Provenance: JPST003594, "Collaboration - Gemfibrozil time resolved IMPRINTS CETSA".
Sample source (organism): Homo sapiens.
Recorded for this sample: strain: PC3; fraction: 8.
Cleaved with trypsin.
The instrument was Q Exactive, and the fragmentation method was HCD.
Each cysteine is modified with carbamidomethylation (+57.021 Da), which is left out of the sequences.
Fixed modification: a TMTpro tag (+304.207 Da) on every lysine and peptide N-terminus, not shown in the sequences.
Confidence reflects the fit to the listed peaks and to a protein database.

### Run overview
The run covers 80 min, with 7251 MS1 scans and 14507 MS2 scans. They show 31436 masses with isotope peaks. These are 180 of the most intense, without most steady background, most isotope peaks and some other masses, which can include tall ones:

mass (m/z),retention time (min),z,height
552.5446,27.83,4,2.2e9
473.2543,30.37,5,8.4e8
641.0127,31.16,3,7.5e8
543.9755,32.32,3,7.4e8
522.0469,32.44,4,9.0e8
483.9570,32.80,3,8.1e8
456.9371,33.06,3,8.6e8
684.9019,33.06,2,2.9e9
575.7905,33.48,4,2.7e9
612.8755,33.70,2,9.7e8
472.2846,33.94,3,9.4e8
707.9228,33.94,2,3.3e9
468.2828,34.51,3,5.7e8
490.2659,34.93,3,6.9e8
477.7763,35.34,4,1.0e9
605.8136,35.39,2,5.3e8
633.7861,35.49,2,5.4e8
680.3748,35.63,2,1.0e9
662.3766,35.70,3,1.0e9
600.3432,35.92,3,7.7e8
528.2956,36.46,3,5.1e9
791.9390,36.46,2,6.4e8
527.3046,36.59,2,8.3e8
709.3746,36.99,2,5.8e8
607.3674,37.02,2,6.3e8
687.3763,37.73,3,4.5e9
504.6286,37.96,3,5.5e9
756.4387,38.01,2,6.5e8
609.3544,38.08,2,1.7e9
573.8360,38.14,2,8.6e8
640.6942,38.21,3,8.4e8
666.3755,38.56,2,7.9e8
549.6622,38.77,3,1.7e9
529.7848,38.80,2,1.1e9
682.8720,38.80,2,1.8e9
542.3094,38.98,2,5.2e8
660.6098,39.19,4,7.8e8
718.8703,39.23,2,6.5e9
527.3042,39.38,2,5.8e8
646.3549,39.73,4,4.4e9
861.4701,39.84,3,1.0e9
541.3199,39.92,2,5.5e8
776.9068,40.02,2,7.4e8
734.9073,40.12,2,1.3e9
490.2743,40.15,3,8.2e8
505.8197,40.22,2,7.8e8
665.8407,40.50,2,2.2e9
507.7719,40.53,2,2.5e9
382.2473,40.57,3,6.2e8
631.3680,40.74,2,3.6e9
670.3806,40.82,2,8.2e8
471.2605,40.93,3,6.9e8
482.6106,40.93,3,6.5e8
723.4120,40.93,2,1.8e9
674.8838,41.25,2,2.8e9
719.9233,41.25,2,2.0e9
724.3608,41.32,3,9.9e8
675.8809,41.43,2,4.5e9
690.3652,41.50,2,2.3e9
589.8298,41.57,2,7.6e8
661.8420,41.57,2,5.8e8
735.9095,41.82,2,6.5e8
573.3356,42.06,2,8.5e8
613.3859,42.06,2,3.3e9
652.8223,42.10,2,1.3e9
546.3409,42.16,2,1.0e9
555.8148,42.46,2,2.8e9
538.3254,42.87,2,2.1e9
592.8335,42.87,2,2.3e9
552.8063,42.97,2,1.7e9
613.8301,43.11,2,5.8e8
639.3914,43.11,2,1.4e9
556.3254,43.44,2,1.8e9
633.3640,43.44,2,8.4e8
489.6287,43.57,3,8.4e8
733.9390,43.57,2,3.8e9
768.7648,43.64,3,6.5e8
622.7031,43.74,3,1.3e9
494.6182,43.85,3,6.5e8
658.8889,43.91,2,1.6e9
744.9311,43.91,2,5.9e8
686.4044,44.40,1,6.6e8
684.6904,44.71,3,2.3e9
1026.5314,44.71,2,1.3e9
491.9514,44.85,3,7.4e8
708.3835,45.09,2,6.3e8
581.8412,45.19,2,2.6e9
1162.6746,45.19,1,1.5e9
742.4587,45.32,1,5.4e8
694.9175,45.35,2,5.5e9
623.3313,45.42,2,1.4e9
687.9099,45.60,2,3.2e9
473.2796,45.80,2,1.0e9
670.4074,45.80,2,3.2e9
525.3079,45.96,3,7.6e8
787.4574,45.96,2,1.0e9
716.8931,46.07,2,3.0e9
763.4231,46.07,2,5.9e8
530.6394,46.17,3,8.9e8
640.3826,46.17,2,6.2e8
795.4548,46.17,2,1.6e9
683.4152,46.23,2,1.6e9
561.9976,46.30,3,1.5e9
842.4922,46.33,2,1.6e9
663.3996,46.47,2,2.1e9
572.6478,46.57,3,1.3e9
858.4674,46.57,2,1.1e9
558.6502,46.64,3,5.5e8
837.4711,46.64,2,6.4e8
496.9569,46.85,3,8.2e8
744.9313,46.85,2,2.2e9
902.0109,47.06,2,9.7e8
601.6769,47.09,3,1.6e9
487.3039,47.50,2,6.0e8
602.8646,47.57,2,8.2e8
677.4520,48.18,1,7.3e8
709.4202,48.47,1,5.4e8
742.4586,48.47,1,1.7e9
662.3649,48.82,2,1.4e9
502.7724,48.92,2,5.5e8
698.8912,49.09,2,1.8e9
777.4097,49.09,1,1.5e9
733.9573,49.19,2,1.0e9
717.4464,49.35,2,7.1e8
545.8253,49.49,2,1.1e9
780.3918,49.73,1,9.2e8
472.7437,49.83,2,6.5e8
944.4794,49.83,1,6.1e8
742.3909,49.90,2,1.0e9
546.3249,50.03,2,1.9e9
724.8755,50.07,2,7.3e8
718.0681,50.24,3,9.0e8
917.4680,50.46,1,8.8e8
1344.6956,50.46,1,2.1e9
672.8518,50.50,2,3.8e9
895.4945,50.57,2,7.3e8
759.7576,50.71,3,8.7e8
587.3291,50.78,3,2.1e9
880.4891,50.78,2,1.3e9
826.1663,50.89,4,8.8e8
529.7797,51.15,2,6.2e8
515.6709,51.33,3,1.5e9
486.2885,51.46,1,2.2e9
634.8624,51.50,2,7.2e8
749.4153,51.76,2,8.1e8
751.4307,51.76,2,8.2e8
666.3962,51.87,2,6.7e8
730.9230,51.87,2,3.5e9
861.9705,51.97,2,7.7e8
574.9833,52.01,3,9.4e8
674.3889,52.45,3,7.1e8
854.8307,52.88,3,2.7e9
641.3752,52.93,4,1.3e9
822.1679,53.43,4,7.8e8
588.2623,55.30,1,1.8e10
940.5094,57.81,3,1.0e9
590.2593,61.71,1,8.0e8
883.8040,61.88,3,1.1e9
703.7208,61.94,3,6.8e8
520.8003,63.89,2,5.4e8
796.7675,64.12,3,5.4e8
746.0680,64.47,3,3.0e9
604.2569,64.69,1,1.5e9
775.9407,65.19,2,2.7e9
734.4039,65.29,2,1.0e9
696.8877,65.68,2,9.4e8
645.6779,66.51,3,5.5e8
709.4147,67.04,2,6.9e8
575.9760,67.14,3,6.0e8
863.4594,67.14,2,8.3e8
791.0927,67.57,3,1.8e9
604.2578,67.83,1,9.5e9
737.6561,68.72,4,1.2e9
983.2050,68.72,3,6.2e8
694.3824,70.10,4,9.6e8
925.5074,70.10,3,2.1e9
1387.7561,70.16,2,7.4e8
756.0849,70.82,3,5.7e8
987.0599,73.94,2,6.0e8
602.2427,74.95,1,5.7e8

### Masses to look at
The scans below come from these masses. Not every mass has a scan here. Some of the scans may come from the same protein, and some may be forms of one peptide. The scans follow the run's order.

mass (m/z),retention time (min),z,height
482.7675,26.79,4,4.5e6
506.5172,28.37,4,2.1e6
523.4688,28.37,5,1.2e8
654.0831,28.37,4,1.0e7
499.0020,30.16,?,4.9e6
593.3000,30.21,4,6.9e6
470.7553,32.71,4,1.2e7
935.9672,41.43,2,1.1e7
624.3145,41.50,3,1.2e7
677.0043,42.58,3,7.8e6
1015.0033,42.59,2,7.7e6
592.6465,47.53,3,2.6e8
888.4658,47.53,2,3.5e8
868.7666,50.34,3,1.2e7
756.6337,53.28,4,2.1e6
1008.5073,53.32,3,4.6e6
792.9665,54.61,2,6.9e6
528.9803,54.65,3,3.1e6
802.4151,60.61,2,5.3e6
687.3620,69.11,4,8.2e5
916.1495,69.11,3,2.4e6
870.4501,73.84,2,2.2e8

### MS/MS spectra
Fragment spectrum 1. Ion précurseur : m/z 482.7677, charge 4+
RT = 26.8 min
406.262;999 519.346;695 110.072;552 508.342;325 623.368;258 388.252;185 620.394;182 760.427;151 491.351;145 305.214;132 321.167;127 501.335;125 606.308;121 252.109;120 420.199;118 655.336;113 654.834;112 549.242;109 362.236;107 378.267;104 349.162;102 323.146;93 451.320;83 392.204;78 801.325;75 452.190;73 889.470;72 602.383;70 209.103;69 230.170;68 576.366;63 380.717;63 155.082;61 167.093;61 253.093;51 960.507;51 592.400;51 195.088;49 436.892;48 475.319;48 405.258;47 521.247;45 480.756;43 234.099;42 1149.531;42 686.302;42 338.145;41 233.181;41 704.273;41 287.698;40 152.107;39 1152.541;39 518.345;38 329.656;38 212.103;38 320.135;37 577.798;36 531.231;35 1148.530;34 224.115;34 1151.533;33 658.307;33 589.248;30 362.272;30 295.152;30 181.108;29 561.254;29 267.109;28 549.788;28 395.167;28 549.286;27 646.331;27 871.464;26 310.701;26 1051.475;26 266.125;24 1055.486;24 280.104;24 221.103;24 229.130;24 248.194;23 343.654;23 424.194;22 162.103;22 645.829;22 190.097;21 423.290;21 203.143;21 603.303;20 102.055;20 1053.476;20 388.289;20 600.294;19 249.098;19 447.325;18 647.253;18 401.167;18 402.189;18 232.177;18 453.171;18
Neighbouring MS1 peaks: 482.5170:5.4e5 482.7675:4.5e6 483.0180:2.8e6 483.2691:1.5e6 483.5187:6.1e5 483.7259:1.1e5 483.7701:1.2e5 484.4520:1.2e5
Rank 1: TLTPGGHAEHDGK
Match confidence: firm
Source protein: Cysteine-rich protein 2 (CRIP2, P52943)
Identified fragments:
- Imm-E, 102.06
- Imm-H, 110.07
- internal PG, 155.08
- internal GH-CO, 167.09
- internal HA-CO, 181.11
- internal GH, 195.09
- internal HA, 209.10
- internal PGG, 212.10
- internal EH-H2O, 249.10
- internal GGH, 252.11
- internal HD, 253.09
- internal GHA, 266.13
- internal EH, 267.11
- intact tag, 305.21
- internal HAE-H2O, 320.14
- internal GGHA, 323.15
- internal HAE, 338.15
- internal PGGH, 349.16
- a1, 378.27
- y4++, 380.72
- internal GHAE, 395.17
- b1, 406.26
- internal PGGHA, 420.20
- y10+++, 436.89
- y1, 451.32
- internal AEHD, 453.17
- y6++, 480.76
- a2, 491.35
- b2-H2O, 501.34
- y2, 508.34
- b2, 519.35
- internal PGGHAE, 549.24
- y7++, 549.29
- y7++ iso1, 549.79
- y8++, 577.80
- a3, 592.40
- b3-H2O, 602.38
- y9++, 606.31
- b3, 620.39
- y3, 623.37
- y10-H2O++, 645.83
- y10-H2O++ iso1, 646.33
- y10++, 654.83
- y10++ iso1, 655.34
- y4, 760.43
- y5-H2O, 871.46
- y5, 889.47
- y6, 960.51

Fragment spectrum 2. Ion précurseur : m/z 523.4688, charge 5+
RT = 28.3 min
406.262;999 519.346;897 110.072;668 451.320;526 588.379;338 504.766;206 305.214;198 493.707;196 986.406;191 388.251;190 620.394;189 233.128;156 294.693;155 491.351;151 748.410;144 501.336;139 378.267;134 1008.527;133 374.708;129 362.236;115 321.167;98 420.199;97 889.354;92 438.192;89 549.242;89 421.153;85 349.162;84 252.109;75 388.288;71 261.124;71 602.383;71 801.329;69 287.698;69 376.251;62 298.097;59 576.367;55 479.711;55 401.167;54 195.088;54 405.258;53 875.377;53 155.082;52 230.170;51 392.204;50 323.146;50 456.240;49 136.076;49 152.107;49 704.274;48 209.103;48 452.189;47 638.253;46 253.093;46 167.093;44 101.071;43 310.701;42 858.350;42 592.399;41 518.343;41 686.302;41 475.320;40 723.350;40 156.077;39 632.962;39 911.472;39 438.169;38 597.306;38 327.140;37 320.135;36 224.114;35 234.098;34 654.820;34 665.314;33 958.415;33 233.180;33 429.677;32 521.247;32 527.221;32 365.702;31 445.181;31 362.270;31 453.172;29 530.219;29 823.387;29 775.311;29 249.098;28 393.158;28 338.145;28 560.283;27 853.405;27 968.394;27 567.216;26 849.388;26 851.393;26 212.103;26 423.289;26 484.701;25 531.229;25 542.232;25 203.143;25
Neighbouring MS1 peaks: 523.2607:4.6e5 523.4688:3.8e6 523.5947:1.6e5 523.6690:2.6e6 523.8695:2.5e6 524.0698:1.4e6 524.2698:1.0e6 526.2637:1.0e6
Rank 1: TLTPGGHAEHDGQPYCHK
Match confidence: firm
Source protein: Cysteine-rich protein 2 (CRIP2, P52943)
Identified fragments:
- Imm-Q, 101.07
- Imm-H, 110.07
- Imm-Y, 136.08
- internal PG, 155.08
- internal GH-CO, 167.09
- internal GH, 195.09
- internal HA, 209.10
- internal PGG, 212.10
- internal PY-CO, 233.13
- internal GGH, 252.11
- internal HD, 253.09
- internal PY, 261.12
- y2++, 294.69
- internal CH, 298.10
- intact tag, 305.21
- internal HAE-H2O, 320.14
- internal GGHA, 323.15
- internal HAE, 338.15
- internal PGGH, 349.16
- y3++, 374.71
- a1, 378.27
- b1, 406.26
- internal PGGHA, 420.20
- internal PYC, 421.15
- y1, 451.32
- internal AEHD, 453.17
- y4++, 456.24
- a2, 491.35
- b2-H2O, 501.34
- y5++, 504.77
- b2, 519.35
- internal PGGHAE, 549.24
- y6-NH3++, 560.28
- y2, 588.38
- a3, 592.40
- y7++, 597.31
- b3-H2O, 602.38
- b3, 620.39
- y14+++, 632.96
- y8++, 654.82
- y15+++, 665.31
- y9++, 723.35
- y3, 748.41
- y11++, 823.39
- y4, 911.47
- y5, 1008.53

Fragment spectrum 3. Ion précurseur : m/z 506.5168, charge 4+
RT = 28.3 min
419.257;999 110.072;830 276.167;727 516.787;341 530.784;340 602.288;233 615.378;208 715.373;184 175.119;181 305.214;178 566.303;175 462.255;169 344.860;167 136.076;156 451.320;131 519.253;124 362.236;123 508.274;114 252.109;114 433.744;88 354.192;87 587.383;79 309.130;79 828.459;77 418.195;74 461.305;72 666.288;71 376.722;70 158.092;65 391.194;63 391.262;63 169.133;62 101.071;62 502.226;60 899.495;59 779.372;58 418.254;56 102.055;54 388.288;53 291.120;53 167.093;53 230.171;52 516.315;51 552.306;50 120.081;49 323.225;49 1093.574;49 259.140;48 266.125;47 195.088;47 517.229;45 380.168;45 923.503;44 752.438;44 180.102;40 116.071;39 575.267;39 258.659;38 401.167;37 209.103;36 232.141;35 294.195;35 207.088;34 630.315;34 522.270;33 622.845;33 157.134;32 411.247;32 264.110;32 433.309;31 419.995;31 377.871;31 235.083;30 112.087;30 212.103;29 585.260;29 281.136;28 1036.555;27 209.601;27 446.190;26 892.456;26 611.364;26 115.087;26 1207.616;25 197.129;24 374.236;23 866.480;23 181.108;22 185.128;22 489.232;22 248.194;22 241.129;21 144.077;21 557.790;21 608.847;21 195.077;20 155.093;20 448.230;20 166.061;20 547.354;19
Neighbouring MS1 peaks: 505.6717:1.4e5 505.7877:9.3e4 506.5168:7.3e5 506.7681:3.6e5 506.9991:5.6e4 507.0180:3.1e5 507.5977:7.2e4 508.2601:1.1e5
Rank 1: NPVHNGHALLM[+15.9949]QDTR
Match confidence: firm
Source protein: Bifunctional 3'-phosphoadenosine 5'-phosphosulfate synthase 2 (PAPSS2, O95340)
Identified fragments:
- Imm-Q, 101.07
- Imm-H, 110.07
- Imm-R-NH3, 112.09
- internal AL-CO, 157.13
- y1-NH3, 158.09
- internal GH-CO, 167.09
- internal PV-CO, 169.13
- y1, 175.12
- internal HA-CO, 181.11
- internal AL, 185.13
- internal GH, 195.09
- internal PV, 197.13
- internal HA, 209.10
- internal HN, 252.11
- y2-NH3, 259.14
- internal GHA, 266.13
- y2, 276.17
- intact tag, 305.21
- internal HNG, 309.13
- b7+++, 354.19
- b4++, 376.72
- b8+++, 377.87
- internal NGHA, 380.17
- y3, 391.19
- a1, 391.26
- b1, 419.26
- b5++, 433.74
- internal HNGH, 446.19
- internal PVHN, 448.23
- b6++, 462.26
- y4-NH3, 502.23
- b2, 516.32
- y4, 519.25
- b7-NH3++, 522.27
- b7++, 530.78
- b8-NH3++, 557.79
- b8++, 566.30
- a3, 587.38
- y5-CH4SO, 602.29
- b3, 615.38
- b9++, 622.85
- y5, 666.29
- y6-CH4SO, 715.37
- b4, 752.44
- y6, 779.37
- y7-CH4SO, 828.46
- b5, 866.48
- y7, 892.46
- y8-CH4SO, 899.50
- b6, 923.50
- y9-CH4SO, 1036.56
- y10-CH4SO, 1093.57
- y11-CH4SO, 1207.62

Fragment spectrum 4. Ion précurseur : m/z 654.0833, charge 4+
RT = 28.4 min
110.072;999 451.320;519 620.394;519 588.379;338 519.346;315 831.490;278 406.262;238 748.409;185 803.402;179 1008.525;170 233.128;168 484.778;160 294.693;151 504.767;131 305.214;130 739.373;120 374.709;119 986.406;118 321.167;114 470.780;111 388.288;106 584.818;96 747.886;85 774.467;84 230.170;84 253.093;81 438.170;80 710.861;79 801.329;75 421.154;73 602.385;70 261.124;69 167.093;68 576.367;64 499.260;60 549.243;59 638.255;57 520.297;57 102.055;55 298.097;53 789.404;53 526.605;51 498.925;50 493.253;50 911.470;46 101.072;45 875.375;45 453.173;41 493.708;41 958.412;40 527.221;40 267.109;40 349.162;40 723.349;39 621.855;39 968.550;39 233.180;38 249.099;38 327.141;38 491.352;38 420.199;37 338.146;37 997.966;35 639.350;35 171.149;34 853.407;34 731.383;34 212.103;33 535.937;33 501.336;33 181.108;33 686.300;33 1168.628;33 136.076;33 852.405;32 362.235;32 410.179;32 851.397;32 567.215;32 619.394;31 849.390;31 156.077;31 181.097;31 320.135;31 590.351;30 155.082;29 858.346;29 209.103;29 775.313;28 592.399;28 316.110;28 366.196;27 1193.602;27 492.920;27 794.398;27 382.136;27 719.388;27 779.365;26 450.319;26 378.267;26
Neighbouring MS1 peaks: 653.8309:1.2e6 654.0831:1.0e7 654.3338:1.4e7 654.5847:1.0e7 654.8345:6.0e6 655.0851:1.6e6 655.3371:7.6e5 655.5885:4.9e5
Same neutral mass as scan 2, in a different charge state and at about the same time. The peaks in common include scan 2's y2, y2++, y3, y3++, y4, y5, y5++ and y9++.
Rank 1: TLTPGGHAEHDGQPYCHK
Match confidence: firm
Source protein: Cysteine-rich protein 2 (CRIP2, P52943)
Identified fragments:
- Imm-Q, 101.07
- Imm-E, 102.06
- Imm-H, 110.07
- Imm-Y, 136.08
- internal PG, 155.08
- internal HA-CO, 181.11
- internal HA, 209.10
- internal PGG, 212.10
- internal PY-CO, 233.13
- internal EH-H2O, 249.10
- internal HD, 253.09
- internal PY, 261.12
- internal EH, 267.11
- y2++, 294.69
- internal CH, 298.10
- intact tag, 305.21
- internal HAE-H2O, 320.14
- internal HAE, 338.15
- internal PGGH, 349.16
- y3-NH3++, 366.20
- y3++, 374.71
- a1, 378.27
- internal EHD, 382.14
- b1, 406.26
- internal PGGHA, 420.20
- internal PYC, 421.15
- internal HDGQ, 438.17
- y1, 451.32
- internal AEHD, 453.17
- b7++, 484.78
- a2, 491.35
- b12+++, 493.25
- b2-H2O, 501.34
- y5++, 504.77
- b2, 519.35
- b8++, 520.30
- b13+++, 535.94
- internal PGGHAE, 549.24
- b9++, 584.82
- y2, 588.38
- a3, 592.40
- b3-H2O, 602.39
- b3, 620.39
- b11++, 710.86
- y9++, 723.35
- y3-NH3, 731.38
- b12++, 739.37
- y3, 748.41
- b5, 774.47
- y10-NH3++, 779.37
- b13-H2O++, 794.40
- b13++, 803.40
- b6, 831.49
- y4, 911.47
- b7, 968.55
- y5, 1008.53
- b9, 1168.63
- y7, 1193.60

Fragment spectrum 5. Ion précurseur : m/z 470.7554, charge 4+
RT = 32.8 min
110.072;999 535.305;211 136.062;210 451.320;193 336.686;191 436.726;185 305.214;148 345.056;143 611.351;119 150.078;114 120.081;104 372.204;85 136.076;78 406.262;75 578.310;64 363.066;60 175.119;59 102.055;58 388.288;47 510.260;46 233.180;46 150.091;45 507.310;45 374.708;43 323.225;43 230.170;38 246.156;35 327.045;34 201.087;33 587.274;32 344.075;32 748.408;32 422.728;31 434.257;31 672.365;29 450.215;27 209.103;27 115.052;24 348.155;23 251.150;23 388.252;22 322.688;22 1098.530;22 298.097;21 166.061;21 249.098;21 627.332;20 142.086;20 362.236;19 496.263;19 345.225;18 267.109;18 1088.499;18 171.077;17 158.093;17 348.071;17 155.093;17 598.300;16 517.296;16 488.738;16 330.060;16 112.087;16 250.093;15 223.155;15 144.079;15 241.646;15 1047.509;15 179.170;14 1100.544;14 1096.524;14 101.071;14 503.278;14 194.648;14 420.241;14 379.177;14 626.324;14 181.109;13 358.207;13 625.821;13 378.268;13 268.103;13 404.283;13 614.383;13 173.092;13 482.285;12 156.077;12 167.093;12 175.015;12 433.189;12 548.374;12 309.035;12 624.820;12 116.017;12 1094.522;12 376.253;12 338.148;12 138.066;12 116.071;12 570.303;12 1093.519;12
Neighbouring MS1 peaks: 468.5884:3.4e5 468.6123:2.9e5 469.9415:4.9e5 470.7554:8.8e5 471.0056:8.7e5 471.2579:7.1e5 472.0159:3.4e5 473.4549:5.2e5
Rank 1: TEHAEFLHCK
Match confidence: firm
Source protein: Dynamin-2 (DNM2, P50570)
Identified fragments:
- Imm-E, 102.06
- Imm-H, 110.07
- Imm-F, 120.08
- internal AE-CO, 173.09
- internal HA-CO, 181.11
- internal AE, 201.09
- internal HA, 209.10
- internal LH-CO, 223.16
- internal EH-H2O, 249.10
- internal LH, 251.15
- internal EH, 267.11
- internal HC, 298.10
- intact tag, 305.21
- b3++, 336.69
- internal EHA, 338.15
- internal AEF, 348.16
- b4++, 372.20
- y3++, 374.71
- a1, 378.27
- b1, 406.26
- b5++, 436.73
- y1, 451.32
- a2, 507.31
- b6++, 510.26
- b2-H2O, 517.30
- b2, 535.31
- y2, 611.35
- b8-H2O++, 626.32
- b3, 672.37
- y3, 748.41

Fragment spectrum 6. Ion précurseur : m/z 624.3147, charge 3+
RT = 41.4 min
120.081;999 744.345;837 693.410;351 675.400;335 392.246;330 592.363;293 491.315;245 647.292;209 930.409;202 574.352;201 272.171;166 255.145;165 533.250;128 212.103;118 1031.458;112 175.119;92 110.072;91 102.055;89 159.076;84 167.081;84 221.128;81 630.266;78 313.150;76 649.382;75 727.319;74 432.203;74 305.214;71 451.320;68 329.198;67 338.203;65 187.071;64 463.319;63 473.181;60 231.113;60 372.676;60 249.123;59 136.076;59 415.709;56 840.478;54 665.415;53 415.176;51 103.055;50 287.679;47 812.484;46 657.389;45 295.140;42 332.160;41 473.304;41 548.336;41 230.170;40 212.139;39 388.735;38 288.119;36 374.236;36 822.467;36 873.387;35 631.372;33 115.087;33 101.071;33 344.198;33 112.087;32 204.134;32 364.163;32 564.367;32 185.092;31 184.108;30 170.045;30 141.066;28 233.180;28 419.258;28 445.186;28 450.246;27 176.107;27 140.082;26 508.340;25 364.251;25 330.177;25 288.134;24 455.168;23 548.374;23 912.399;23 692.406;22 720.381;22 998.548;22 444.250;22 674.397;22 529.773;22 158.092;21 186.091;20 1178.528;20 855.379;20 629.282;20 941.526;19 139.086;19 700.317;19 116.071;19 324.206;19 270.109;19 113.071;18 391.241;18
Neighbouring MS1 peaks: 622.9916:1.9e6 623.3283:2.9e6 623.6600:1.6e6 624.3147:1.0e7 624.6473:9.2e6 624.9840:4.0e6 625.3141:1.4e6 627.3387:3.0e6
Rank 1: SVTTFTGEPNTCPR
Match confidence: firm
Source protein: Cysteine-rich protein 2 (CRIP2, P52943)
Identified fragments:
- Imm-E, 102.06
- Imm-R-NH3, 112.09
- Imm-F, 120.08
- internal TG-H2O, 141.07
- y1-NH3, 158.09
- internal TG, 159.08
- y1, 175.12
- internal PN-CO, 184.11
- internal GE, 187.07
- internal PN, 212.10
- internal TF-CO, 221.13
- internal TF-H2O, 231.11
- internal TF, 249.12
- y2-NH3, 255.15
- internal TGE-H2O, 270.11
- y2, 272.17
- internal TGE, 288.12
- internal PNT-H2O, 295.14
- intact tag, 305.21
- internal PNT, 313.15
- y6-NH3++, 364.16
- a1, 364.25
- y6++, 372.68
- b1, 392.25
- y3-NH3, 415.18
- y3, 432.20
- a2, 463.32
- internal PNTC, 473.18
- b2-H2O, 473.30
- b2, 491.32
- y4, 533.25
- a3, 564.37
- b3-H2O, 574.35
- b3, 592.36
- y5-H2O, 629.28
- y5-NH3, 630.27
- y5, 647.29
- a4, 665.42
- b4-H2O, 675.40
- b4, 693.41
- y6-NH3, 727.32
- y6, 744.35
- a5, 812.48
- b5-H2O, 822.47
- b5, 840.48
- y7-H2O, 855.38
- y7, 873.39
- y8-H2O, 912.40
- y8, 930.41
- b6, 941.53
- b7, 998.55
- y9, 1031.46
- y10, 1178.53

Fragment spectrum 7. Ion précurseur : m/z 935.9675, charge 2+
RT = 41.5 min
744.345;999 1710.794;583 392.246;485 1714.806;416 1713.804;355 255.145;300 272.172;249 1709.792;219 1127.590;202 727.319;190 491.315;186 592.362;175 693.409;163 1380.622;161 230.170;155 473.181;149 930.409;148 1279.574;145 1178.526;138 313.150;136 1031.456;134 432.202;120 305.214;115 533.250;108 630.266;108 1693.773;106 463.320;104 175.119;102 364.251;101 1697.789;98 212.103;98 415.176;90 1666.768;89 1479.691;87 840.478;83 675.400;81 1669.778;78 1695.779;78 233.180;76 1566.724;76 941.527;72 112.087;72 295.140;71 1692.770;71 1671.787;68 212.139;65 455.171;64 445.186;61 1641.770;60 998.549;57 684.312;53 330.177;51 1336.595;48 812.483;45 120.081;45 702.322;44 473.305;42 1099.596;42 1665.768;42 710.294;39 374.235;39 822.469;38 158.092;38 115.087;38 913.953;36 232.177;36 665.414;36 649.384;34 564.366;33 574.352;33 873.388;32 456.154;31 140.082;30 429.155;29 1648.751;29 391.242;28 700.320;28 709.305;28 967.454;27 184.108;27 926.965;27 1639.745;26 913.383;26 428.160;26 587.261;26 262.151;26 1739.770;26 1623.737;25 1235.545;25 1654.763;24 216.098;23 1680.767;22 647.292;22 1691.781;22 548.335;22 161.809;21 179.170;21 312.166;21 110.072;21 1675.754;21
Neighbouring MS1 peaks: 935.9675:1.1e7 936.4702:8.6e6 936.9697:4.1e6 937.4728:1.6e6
Same neutral mass as scan 6, at another charge and at about the same time. Shared peaks include that scan's y3, y4, y5, y6, y7, y8, y9 and y10.
Rank 1: SVTTFTGEPNTCPR
Match confidence: firm
Source protein: Cysteine-rich protein 2 (CRIP2, P52943)
Identified fragments:
- Imm-R-NH3, 112.09
- Imm-F, 120.08
- y1-NH3, 158.09
- y1, 175.12
- internal PN-CO, 184.11
- internal PN, 212.10
- internal NT, 216.10
- y2-NH3, 255.15
- y2, 272.17
- internal PNT-H2O, 295.14
- intact tag, 305.21
- internal PNT, 313.15
- a1, 364.25
- b1, 392.25
- y3-NH3, 415.18
- y3, 432.20
- a2, 463.32
- internal PNTC, 473.18
- b2-H2O, 473.31
- b2, 491.32
- y4, 533.25
- a3, 564.37
- b3-H2O, 574.35
- b3, 592.36
- y5-NH3, 630.27
- y5, 647.29
- a4, 665.41
- b4-H2O, 675.40
- b4, 693.41
- y6-NH3, 727.32
- y6, 744.35
- a5, 812.48
- b5-H2O, 822.47
- b5, 840.48
- y7, 873.39
- y8-NH3, 913.38
- p-H2O++, 926.97
- y8, 930.41
- b6, 941.53
- b7, 998.55
- y9, 1031.46
- a8, 1099.60
- b8, 1127.59
- y10, 1178.53
- y11, 1279.57
- y12, 1380.62
- y13, 1479.69

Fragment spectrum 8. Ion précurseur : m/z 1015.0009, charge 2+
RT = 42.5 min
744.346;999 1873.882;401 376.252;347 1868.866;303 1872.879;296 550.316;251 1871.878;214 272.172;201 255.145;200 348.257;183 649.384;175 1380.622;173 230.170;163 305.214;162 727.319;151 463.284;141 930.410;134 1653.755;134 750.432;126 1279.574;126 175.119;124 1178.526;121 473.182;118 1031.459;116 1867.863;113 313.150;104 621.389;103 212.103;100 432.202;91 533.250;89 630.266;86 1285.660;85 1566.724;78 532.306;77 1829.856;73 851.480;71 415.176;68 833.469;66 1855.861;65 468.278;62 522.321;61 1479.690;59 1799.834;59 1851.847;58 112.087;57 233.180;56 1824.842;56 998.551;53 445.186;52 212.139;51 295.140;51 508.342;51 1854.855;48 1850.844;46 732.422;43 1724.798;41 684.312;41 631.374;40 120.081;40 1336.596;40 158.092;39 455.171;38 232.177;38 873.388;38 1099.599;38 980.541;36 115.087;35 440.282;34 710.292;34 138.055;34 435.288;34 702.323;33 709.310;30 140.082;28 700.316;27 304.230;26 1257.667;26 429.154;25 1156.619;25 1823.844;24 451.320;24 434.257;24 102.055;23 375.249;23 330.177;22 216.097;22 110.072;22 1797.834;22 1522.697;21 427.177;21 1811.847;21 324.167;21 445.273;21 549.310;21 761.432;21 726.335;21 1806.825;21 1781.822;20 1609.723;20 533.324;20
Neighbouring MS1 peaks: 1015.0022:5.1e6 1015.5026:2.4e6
Relative to scan 6, this peptide measures about 158.06 Da heavier. Shared peaks include scan 6's y2, y3, y4, y6, y7, y8, y9 and y10. Shifted by that mass: scan 6's b1 to 550.32 (b3 here), b2 to 649.38 (b4 here), b3 to 750.43 (b5 here), b4 to 851.48 (b6 here), b5 to 998.55 (b7 here).
Rank 1: ASSVTTFTGEPNTCPR
Match confidence: firm
Source protein: Cysteine-rich protein 2 (CRIP2, P52943)
Identified fragments:
- Imm-E, 102.06
- Imm-R-NH3, 112.09
- Imm-F, 120.08
- y1-NH3, 158.09
- y1, 175.12
- internal PN, 212.10
- internal NT, 216.10
- y2-NH3, 255.15
- y2, 272.17
- internal PNT-H2O, 295.14
- intact tag, 305.21
- internal PNT, 313.15
- a1, 348.26
- b1, 376.25
- y3-NH3, 415.18
- y3, 432.20
- a2, 435.29
- b2-H2O, 445.27
- b2, 463.28
- internal PNTC, 473.18
- a3, 522.32
- b3-H2O, 532.31
- y4, 533.25
- b3, 550.32
- a4, 621.39
- y5-NH3, 630.27
- b4-H2O, 631.37
- b4, 649.38
- y6-H2O, 726.34
- y6-NH3, 727.32
- b5-H2O, 732.42
- y6, 744.35
- b5, 750.43
- b6-H2O, 833.47
- b6, 851.48
- y7, 873.39
- y8, 930.41
- b7-H2O, 980.54
- b7, 998.55
- y9, 1031.46
- b8, 1099.60
- b9, 1156.62
- y10, 1178.53
- a10, 1257.67
- y11, 1279.57
- b10, 1285.66
- y12, 1380.62
- y13, 1479.69
- y14, 1566.72
- y15, 1653.76

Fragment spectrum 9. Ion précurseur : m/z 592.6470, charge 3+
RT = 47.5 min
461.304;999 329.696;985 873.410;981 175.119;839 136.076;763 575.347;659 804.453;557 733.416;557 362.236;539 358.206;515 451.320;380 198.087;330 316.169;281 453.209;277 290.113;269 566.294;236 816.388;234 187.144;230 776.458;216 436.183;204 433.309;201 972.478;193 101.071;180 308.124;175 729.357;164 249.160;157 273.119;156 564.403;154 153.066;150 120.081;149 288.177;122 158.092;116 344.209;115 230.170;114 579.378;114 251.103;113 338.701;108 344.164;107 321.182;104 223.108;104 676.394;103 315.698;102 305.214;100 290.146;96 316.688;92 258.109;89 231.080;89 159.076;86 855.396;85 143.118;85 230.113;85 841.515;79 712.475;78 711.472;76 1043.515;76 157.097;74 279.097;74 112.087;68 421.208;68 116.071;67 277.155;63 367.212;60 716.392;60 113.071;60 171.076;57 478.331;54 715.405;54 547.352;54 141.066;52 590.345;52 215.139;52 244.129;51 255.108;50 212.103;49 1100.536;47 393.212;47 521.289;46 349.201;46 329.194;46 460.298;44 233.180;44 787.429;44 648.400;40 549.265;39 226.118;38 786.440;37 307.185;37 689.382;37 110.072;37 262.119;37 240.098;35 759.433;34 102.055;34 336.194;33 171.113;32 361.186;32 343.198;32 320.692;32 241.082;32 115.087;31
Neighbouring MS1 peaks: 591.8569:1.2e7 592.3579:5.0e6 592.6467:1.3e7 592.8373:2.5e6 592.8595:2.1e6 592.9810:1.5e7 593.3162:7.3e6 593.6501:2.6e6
Rank 1: GVNTGAVGSYIYDR
Match confidence: firm
Source protein: Cysteine-rich protein 2 (CRIP2, P52943)
Identified fragments:
- Imm-R-NH3, 112.09
- Imm-Y, 136.08
- internal TG-H2O, 141.07
- internal AV-CO, 143.12
- internal VG, 157.10
- y1-NH3, 158.09
- internal TG, 159.08
- internal AV, 171.11
- y1, 175.12
- internal TGA-H2O, 212.10
- internal SY-CO, 223.11
- internal VGS-H2O, 226.12
- internal TGA, 230.11
- internal VGS, 244.13
- internal YI-CO, 249.16
- internal SY, 251.10
- y2-NH3, 273.12
- internal YI, 277.16
- internal YD, 279.10
- internal GSY-H2O, 290.11
- y2, 290.15
- intact tag, 305.21
- internal GSY, 308.12
- b1, 362.24
- internal GSYI, 421.21
- a2, 433.31
- y3-NH3, 436.18
- y3, 453.21
- b2, 461.30
- a3, 547.35
- y4-NH3, 549.27
- y4, 566.29
- b3, 575.35
- a4, 648.40
- b4, 676.39
- b5-H2O, 715.41
- b5-NH3, 716.39
- y5, 729.36
- b5, 733.42
- a6, 776.46
- b6-H2O, 786.44
- b6-NH3, 787.43
- b6, 804.45
- y6, 816.39
- y7-H2O, 855.40
- y7, 873.41
- y8, 972.48
- y9, 1043.52
- y10, 1100.54

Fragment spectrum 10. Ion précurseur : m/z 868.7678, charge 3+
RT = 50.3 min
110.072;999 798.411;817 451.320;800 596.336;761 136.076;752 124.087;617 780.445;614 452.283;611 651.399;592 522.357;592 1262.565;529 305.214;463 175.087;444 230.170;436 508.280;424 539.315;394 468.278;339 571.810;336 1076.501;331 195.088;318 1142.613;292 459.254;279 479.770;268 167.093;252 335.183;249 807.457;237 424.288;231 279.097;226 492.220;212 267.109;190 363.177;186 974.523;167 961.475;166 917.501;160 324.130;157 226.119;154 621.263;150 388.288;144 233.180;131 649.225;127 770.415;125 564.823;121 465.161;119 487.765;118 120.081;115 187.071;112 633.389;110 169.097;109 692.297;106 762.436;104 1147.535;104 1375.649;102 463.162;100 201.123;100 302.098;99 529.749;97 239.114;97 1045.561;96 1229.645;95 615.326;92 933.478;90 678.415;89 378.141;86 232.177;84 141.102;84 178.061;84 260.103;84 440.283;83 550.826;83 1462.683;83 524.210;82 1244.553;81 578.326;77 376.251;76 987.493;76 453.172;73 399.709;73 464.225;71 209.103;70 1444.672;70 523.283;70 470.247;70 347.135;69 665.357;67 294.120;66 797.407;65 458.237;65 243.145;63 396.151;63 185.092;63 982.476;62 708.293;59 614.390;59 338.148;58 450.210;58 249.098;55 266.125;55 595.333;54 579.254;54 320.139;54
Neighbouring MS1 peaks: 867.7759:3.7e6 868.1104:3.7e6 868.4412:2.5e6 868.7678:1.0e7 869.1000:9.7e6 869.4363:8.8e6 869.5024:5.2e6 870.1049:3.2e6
Rank 1: FSGW[+15.9949]YDADLSPAGHEEAK
Match confidence: good
Source protein: Phosphoglycerate mutase 1 (PGAM1, P18669)
Identified fragments:
- Imm-H, 110.07
- Imm-F, 120.08
- Imm-Y, 136.08
- internal PA-CO, 141.10
- internal GH-CO, 167.09
- internal PA, 169.10
- internal SP, 185.09
- internal DA, 187.07
- internal GH, 195.09
- internal LS, 201.12
- internal PAG, 226.12
- internal HE-CO, 239.11
- internal HE-H2O, 249.10
- internal GW[+15.9949], 260.10
- internal AGH, 266.13
- internal HE, 267.11
- internal YD, 279.10
- internal DAD, 302.10
- intact tag, 305.21
- internal GHE, 324.13
- internal SGW[+15.9949], 347.14
- internal PAGH, 363.18
- internal HEE-H2O, 378.14
- internal HEE, 396.15
- a1, 424.29
- y1, 451.32
- b1, 452.28
- internal GHEE, 453.17
- y5++, 459.25
- internal YDAD, 465.16
- y6++, 487.77
- internal PAGHE, 492.22
- y2, 522.36
- y7++, 523.28
- b2, 539.32
- y8++, 571.81
- b3-H2O, 578.33
- b3, 596.34
- y9++, 615.33
- internal PAGHEE, 621.26
- y3-H2O, 633.39
- y3, 651.40
- y4-H2O, 762.44
- a4, 770.42
- y4, 780.45
- b4, 798.41
- y5, 917.50
- a5, 933.48
- b5, 961.48
- y6, 974.52
- y7, 1045.56
- b6, 1076.50
- y8, 1142.61
- b7, 1147.54
- y9, 1229.65
- b8-H2O, 1244.55
- b8, 1262.57
- b9, 1375.65
- b10-H2O, 1444.67
- b10, 1462.68

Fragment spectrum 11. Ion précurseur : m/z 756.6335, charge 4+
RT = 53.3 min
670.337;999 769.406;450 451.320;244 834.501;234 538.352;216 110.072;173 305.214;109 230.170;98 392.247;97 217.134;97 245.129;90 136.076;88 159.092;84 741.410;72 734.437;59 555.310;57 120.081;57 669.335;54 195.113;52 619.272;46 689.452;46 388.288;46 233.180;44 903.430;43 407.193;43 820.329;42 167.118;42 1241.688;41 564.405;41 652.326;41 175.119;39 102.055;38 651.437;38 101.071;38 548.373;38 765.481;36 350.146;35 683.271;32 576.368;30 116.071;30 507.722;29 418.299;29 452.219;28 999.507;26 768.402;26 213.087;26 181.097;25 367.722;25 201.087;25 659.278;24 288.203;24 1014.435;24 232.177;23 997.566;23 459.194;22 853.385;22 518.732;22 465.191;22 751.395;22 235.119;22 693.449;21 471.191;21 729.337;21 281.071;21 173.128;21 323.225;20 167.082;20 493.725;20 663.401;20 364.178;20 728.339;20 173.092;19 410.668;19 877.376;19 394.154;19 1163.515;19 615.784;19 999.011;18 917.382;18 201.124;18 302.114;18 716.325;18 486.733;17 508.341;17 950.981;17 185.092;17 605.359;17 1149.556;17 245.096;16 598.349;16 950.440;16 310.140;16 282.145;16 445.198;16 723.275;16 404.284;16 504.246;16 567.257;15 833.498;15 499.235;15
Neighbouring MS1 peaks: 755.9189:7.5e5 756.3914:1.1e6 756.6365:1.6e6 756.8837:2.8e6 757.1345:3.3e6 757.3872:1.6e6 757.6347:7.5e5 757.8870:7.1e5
Rank 1: SYDVPPPPM[+15.9949]EPDHPFYS[-18.0106]NISK
Match confidence: good
Source protein: Phosphoglycerate mutase 1 (PGAM1, P18669) (or a close relative)
Identified fragments:
- Imm-E, 102.06
- Imm-H, 110.07
- Imm-F, 120.08
- Imm-Y, 136.08
- internal PP-CO, 167.12
- internal IS-CO, 173.13
- internal PD-CO, 185.09
- internal PP, 195.11
- internal IS, 201.12
- internal PD, 213.09
- internal PF-CO, 217.13
- internal HP, 235.12
- internal PM[+15.9949], 245.10
- internal PF, 245.13
- intact tag, 305.21
- internal PDH, 350.15
- b1, 392.25
- y1, 451.32
- internal PPM[+15.9949]E, 471.19
- y2, 538.35
- b2, 555.31
- y3, 651.44
- b3-H2O, 652.33
- b3, 670.34
- internal PPM[+15.9949]EPD, 683.27
- internal PM[+15.9949]EPDH, 723.28
- a4, 741.41
- b4-H2O, 751.40
- y4, 765.48
- b4, 769.41
- y5, 834.50
- y6, 997.57
- y8, 1241.69

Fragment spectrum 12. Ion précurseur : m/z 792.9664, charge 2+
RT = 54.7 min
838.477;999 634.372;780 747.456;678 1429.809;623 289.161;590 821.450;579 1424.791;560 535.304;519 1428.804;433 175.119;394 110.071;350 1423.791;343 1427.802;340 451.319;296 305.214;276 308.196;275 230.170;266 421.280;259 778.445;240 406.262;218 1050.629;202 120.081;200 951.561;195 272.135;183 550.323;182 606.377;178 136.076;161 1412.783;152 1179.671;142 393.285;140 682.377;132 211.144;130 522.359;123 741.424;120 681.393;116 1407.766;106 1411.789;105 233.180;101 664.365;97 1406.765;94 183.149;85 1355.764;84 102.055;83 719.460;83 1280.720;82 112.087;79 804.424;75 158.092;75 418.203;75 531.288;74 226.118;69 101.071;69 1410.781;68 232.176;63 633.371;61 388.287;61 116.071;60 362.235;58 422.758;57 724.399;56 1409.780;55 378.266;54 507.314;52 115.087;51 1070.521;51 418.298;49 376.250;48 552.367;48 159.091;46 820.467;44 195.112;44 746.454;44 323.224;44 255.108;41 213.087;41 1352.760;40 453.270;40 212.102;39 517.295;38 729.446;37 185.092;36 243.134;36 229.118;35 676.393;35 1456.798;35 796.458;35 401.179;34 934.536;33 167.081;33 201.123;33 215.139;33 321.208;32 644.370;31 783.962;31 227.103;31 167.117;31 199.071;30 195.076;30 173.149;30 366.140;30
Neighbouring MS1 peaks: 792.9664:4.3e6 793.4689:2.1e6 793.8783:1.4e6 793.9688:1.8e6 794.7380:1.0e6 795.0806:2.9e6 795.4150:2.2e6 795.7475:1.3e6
Rank 1: TEVIPPLIENR
Match confidence: firm
Source protein: Apolipoprotein B-100 (APOB, P04114)
Identified fragments:
- Imm-E, 102.06
- Imm-R-NH3, 112.09
- y1-NH3, 158.09
- internal PP-CO, 167.12
- y1, 175.12
- internal IP-CO, 183.15
- internal PP, 195.11
- internal EV-CO, 201.12
- internal IP, 211.14
- internal IE-CO, 215.14
- internal EV, 229.12
- internal IE, 243.13
- y2-NH3, 272.14
- y2, 289.16
- intact tag, 305.21
- internal IPP, 308.20
- a1, 378.27
- y3-NH3, 401.18
- b1, 406.26
- y3, 418.20
- internal IPPL, 421.28
- internal PLIE, 453.27
- a2, 507.31
- b2-H2O, 517.30
- y4, 531.29
- b2, 535.30
- internal PPLIE, 550.32
- a3, 606.38
- b3, 634.37
- y5, 644.37
- internal PPLIEN, 664.37
- a4, 719.46
- y6-NH3, 724.40
- b4-H2O, 729.45
- y6, 741.42
- b4, 747.46
- p-H2O++, 783.96
- y7-H2O, 820.47
- y7-NH3, 821.45
- y7, 838.48
- y8-NH3, 934.54
- y8, 951.56
- y9, 1050.63
- y10, 1179.67

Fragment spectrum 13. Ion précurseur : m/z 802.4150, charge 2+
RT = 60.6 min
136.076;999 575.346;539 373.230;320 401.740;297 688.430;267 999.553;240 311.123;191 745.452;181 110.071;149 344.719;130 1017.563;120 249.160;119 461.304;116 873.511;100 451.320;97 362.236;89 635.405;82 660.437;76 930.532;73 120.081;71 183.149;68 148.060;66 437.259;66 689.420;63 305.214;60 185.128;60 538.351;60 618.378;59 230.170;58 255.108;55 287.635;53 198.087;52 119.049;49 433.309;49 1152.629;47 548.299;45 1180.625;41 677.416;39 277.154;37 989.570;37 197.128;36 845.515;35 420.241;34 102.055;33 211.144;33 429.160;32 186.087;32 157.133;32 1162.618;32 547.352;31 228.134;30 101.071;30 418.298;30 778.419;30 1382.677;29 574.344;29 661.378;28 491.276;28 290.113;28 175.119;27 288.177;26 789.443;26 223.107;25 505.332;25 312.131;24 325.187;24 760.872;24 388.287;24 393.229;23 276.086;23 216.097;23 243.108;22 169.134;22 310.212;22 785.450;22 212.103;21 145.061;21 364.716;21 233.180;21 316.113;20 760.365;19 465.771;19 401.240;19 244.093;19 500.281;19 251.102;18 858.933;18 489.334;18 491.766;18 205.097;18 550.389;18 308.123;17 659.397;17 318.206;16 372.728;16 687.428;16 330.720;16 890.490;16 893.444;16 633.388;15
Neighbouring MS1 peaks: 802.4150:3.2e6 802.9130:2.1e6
Rank 1: GVNIGGAGSYIYE
Match confidence: firm
Source protein: Cysteine-rich protein 2 (CRIP2, P52943)
Identified fragments:
- Imm-E, 102.06
- Imm-Y, 136.08
- internal GS, 145.06
- y1, 148.06
- internal GGA, 186.09
- internal AGS-H2O, 198.09
- internal AGS, 216.10
- internal SY-CO, 223.11
- internal NI, 228.13
- internal GGAG, 243.11
- internal YI-CO, 249.16
- internal SY, 251.10
- internal YI, 277.15
- internal GSY-H2O, 290.11
- intact tag, 305.21
- internal GSY, 308.12
- y2, 311.12
- b1, 362.24
- a2, 433.31
- b2, 461.30
- a3, 547.35
- b3, 575.35
- a4, 660.44
- b4, 688.43
- b5, 745.45
- b6-NH3, 785.45
- a7, 845.52
- b7, 873.51
- b8, 930.53
- a9, 989.57
- b9-H2O, 999.55
- b9, 1017.56
- a10, 1152.63
- b10-H2O, 1162.62
- b10, 1180.63

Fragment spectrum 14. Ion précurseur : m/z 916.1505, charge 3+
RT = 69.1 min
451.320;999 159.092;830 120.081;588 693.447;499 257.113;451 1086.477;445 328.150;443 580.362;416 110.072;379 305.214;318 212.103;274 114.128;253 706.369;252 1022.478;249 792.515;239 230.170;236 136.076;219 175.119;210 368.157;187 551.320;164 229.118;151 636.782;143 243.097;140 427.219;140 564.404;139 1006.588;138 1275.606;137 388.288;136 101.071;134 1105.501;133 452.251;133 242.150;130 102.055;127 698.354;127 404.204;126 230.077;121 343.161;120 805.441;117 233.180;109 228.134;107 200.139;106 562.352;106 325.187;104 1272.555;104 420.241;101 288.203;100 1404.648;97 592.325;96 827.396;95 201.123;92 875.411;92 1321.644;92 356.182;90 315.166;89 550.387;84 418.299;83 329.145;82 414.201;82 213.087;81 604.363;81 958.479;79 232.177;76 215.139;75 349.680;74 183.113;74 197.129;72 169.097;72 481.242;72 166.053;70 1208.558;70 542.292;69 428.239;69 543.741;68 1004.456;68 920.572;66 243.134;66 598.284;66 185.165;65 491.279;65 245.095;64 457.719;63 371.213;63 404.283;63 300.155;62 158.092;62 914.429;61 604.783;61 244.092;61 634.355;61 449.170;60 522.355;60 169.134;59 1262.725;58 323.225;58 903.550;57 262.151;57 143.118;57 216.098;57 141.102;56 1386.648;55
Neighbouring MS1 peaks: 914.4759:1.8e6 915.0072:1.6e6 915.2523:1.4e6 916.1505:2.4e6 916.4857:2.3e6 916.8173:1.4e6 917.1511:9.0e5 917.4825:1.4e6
Rank 1: M[+15.9949]VM[+15.9949]ESGDWLVGGDLQVLEK
Match confidence: firm
Source protein: Bifunctional 3'-phosphoadenosine 5'-phosphosulfate synthase 2 (PAPSS2, O95340)
Identified fragments:
- Imm-Q, 101.07
- Imm-E, 102.06
- Imm-W, 159.09
- internal GGD, 230.08
- intact tag, 305.21
- internal VGGD, 329.15
- internal GGDL, 343.16
- internal GDLQ, 414.20
- y1, 451.32
- b1, 452.25
- b2, 551.32
- y2-H2O, 562.35
- y2, 580.36
- b3-CH4SO, 634.36
- y3, 693.45
- b3, 698.35
- y4, 792.52
- b4, 827.40
- y5-NH3, 903.55
- b5, 914.43
- y5, 920.57
- b7-CH4SO, 1022.48
- b7, 1086.48
- b8-CH4SO, 1208.56
- y9, 1262.73
- b8, 1272.56
- b9-CH4SO, 1321.64

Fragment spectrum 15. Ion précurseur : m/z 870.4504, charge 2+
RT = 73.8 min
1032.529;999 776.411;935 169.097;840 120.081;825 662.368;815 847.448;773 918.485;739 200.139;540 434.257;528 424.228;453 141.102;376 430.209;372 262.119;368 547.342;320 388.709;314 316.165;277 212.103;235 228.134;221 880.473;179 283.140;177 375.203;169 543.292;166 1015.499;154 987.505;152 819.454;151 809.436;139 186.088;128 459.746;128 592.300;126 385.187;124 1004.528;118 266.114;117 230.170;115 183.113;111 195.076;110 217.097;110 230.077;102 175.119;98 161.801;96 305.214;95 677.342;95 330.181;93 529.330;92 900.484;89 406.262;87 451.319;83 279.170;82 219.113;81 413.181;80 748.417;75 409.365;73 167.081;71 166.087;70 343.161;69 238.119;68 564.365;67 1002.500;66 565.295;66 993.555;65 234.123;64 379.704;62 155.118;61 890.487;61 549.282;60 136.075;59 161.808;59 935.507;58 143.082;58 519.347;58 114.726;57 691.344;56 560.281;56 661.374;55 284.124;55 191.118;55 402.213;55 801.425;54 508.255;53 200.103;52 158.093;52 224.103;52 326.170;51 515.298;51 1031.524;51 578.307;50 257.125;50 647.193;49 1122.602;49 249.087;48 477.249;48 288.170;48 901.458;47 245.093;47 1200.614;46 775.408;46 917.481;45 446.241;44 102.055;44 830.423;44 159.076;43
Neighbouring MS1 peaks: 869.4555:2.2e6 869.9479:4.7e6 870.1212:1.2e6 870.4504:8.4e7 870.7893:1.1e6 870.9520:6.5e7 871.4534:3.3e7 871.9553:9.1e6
Rank 1: none found

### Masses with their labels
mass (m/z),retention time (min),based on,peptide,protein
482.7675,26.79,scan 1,TLTPGGHAEHDGK,CRIP2
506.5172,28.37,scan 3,NPVHNGHALLM[+15.9949]QDTR,PAPSS2
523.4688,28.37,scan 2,TLTPGGHAEHDGQPYCHK,CRIP2
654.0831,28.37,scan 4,TLTPGGHAEHDGQPYCHK,CRIP2
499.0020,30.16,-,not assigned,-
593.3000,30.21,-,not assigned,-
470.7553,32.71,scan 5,TEHAEFLHCK,DNM2
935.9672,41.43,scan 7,SVTTFTGEPNTCPR,CRIP2
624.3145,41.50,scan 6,SVTTFTGEPNTCPR,CRIP2
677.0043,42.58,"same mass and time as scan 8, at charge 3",ASSVTTFTGEPNTCPR,CRIP2
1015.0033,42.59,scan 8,ASSVTTFTGEPNTCPR,CRIP2
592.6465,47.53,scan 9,GVNTGAVGSYIYDR,CRIP2
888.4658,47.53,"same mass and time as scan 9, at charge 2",GVNTGAVGSYIYDR,CRIP2
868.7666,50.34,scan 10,FSGW[+15.9949]YDADLSPAGHEEAK,PGAM1
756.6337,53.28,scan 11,SYDVPPPPM[+15.9949]EPDHPFYS[-18.0106]NISK,PGAM1 (or a close relative)
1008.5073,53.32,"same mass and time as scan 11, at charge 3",SYDVPPPPM[+15.9949]EPDHPFYS[-18.0106]NISK,PGAM1 (or a close relative)
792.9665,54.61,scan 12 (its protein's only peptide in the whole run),TEVIPPLIENR,APOB (rests on one peptide)
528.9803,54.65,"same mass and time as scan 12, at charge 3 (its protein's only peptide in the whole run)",TEVIPPLIENR,APOB (rests on one peptide)
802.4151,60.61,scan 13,GVNIGGAGSYIYE,CRIP2
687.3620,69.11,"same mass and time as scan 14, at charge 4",M[+15.9949]VM[+15.9949]ESGDWLVGGDLQVLEK,PAPSS2
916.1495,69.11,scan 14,M[+15.9949]VM[+15.9949]ESGDWLVGGDLQVLEK,PAPSS2
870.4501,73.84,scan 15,not assigned,-

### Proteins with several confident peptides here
- Scans 1, 2, 4, 6, 7, 8, 9 and 13: 6 peptides of Cysteine-rich protein 2 (CRIP2, P52943). These scans cover residues 38-50, 66-78, 113-128, 159-176 and 187-200 of its 208 residues.
- Scans 3 and 14: 2 peptides of Bifunctional 3'-phosphoadenosine 5'-phosphosulfate synthase 2 (PAPSS2, O95340). These scans cover residues 358-376 and 412-426 of its 614 residues.
- Scans 10 and 11: 2 peptides of Phosphoglycerate mutase 1 (PGAM1, P18669). These scans cover residues 22-39 and 118-138 of its 254 residues. 1 of the peptides could also come from a close relative.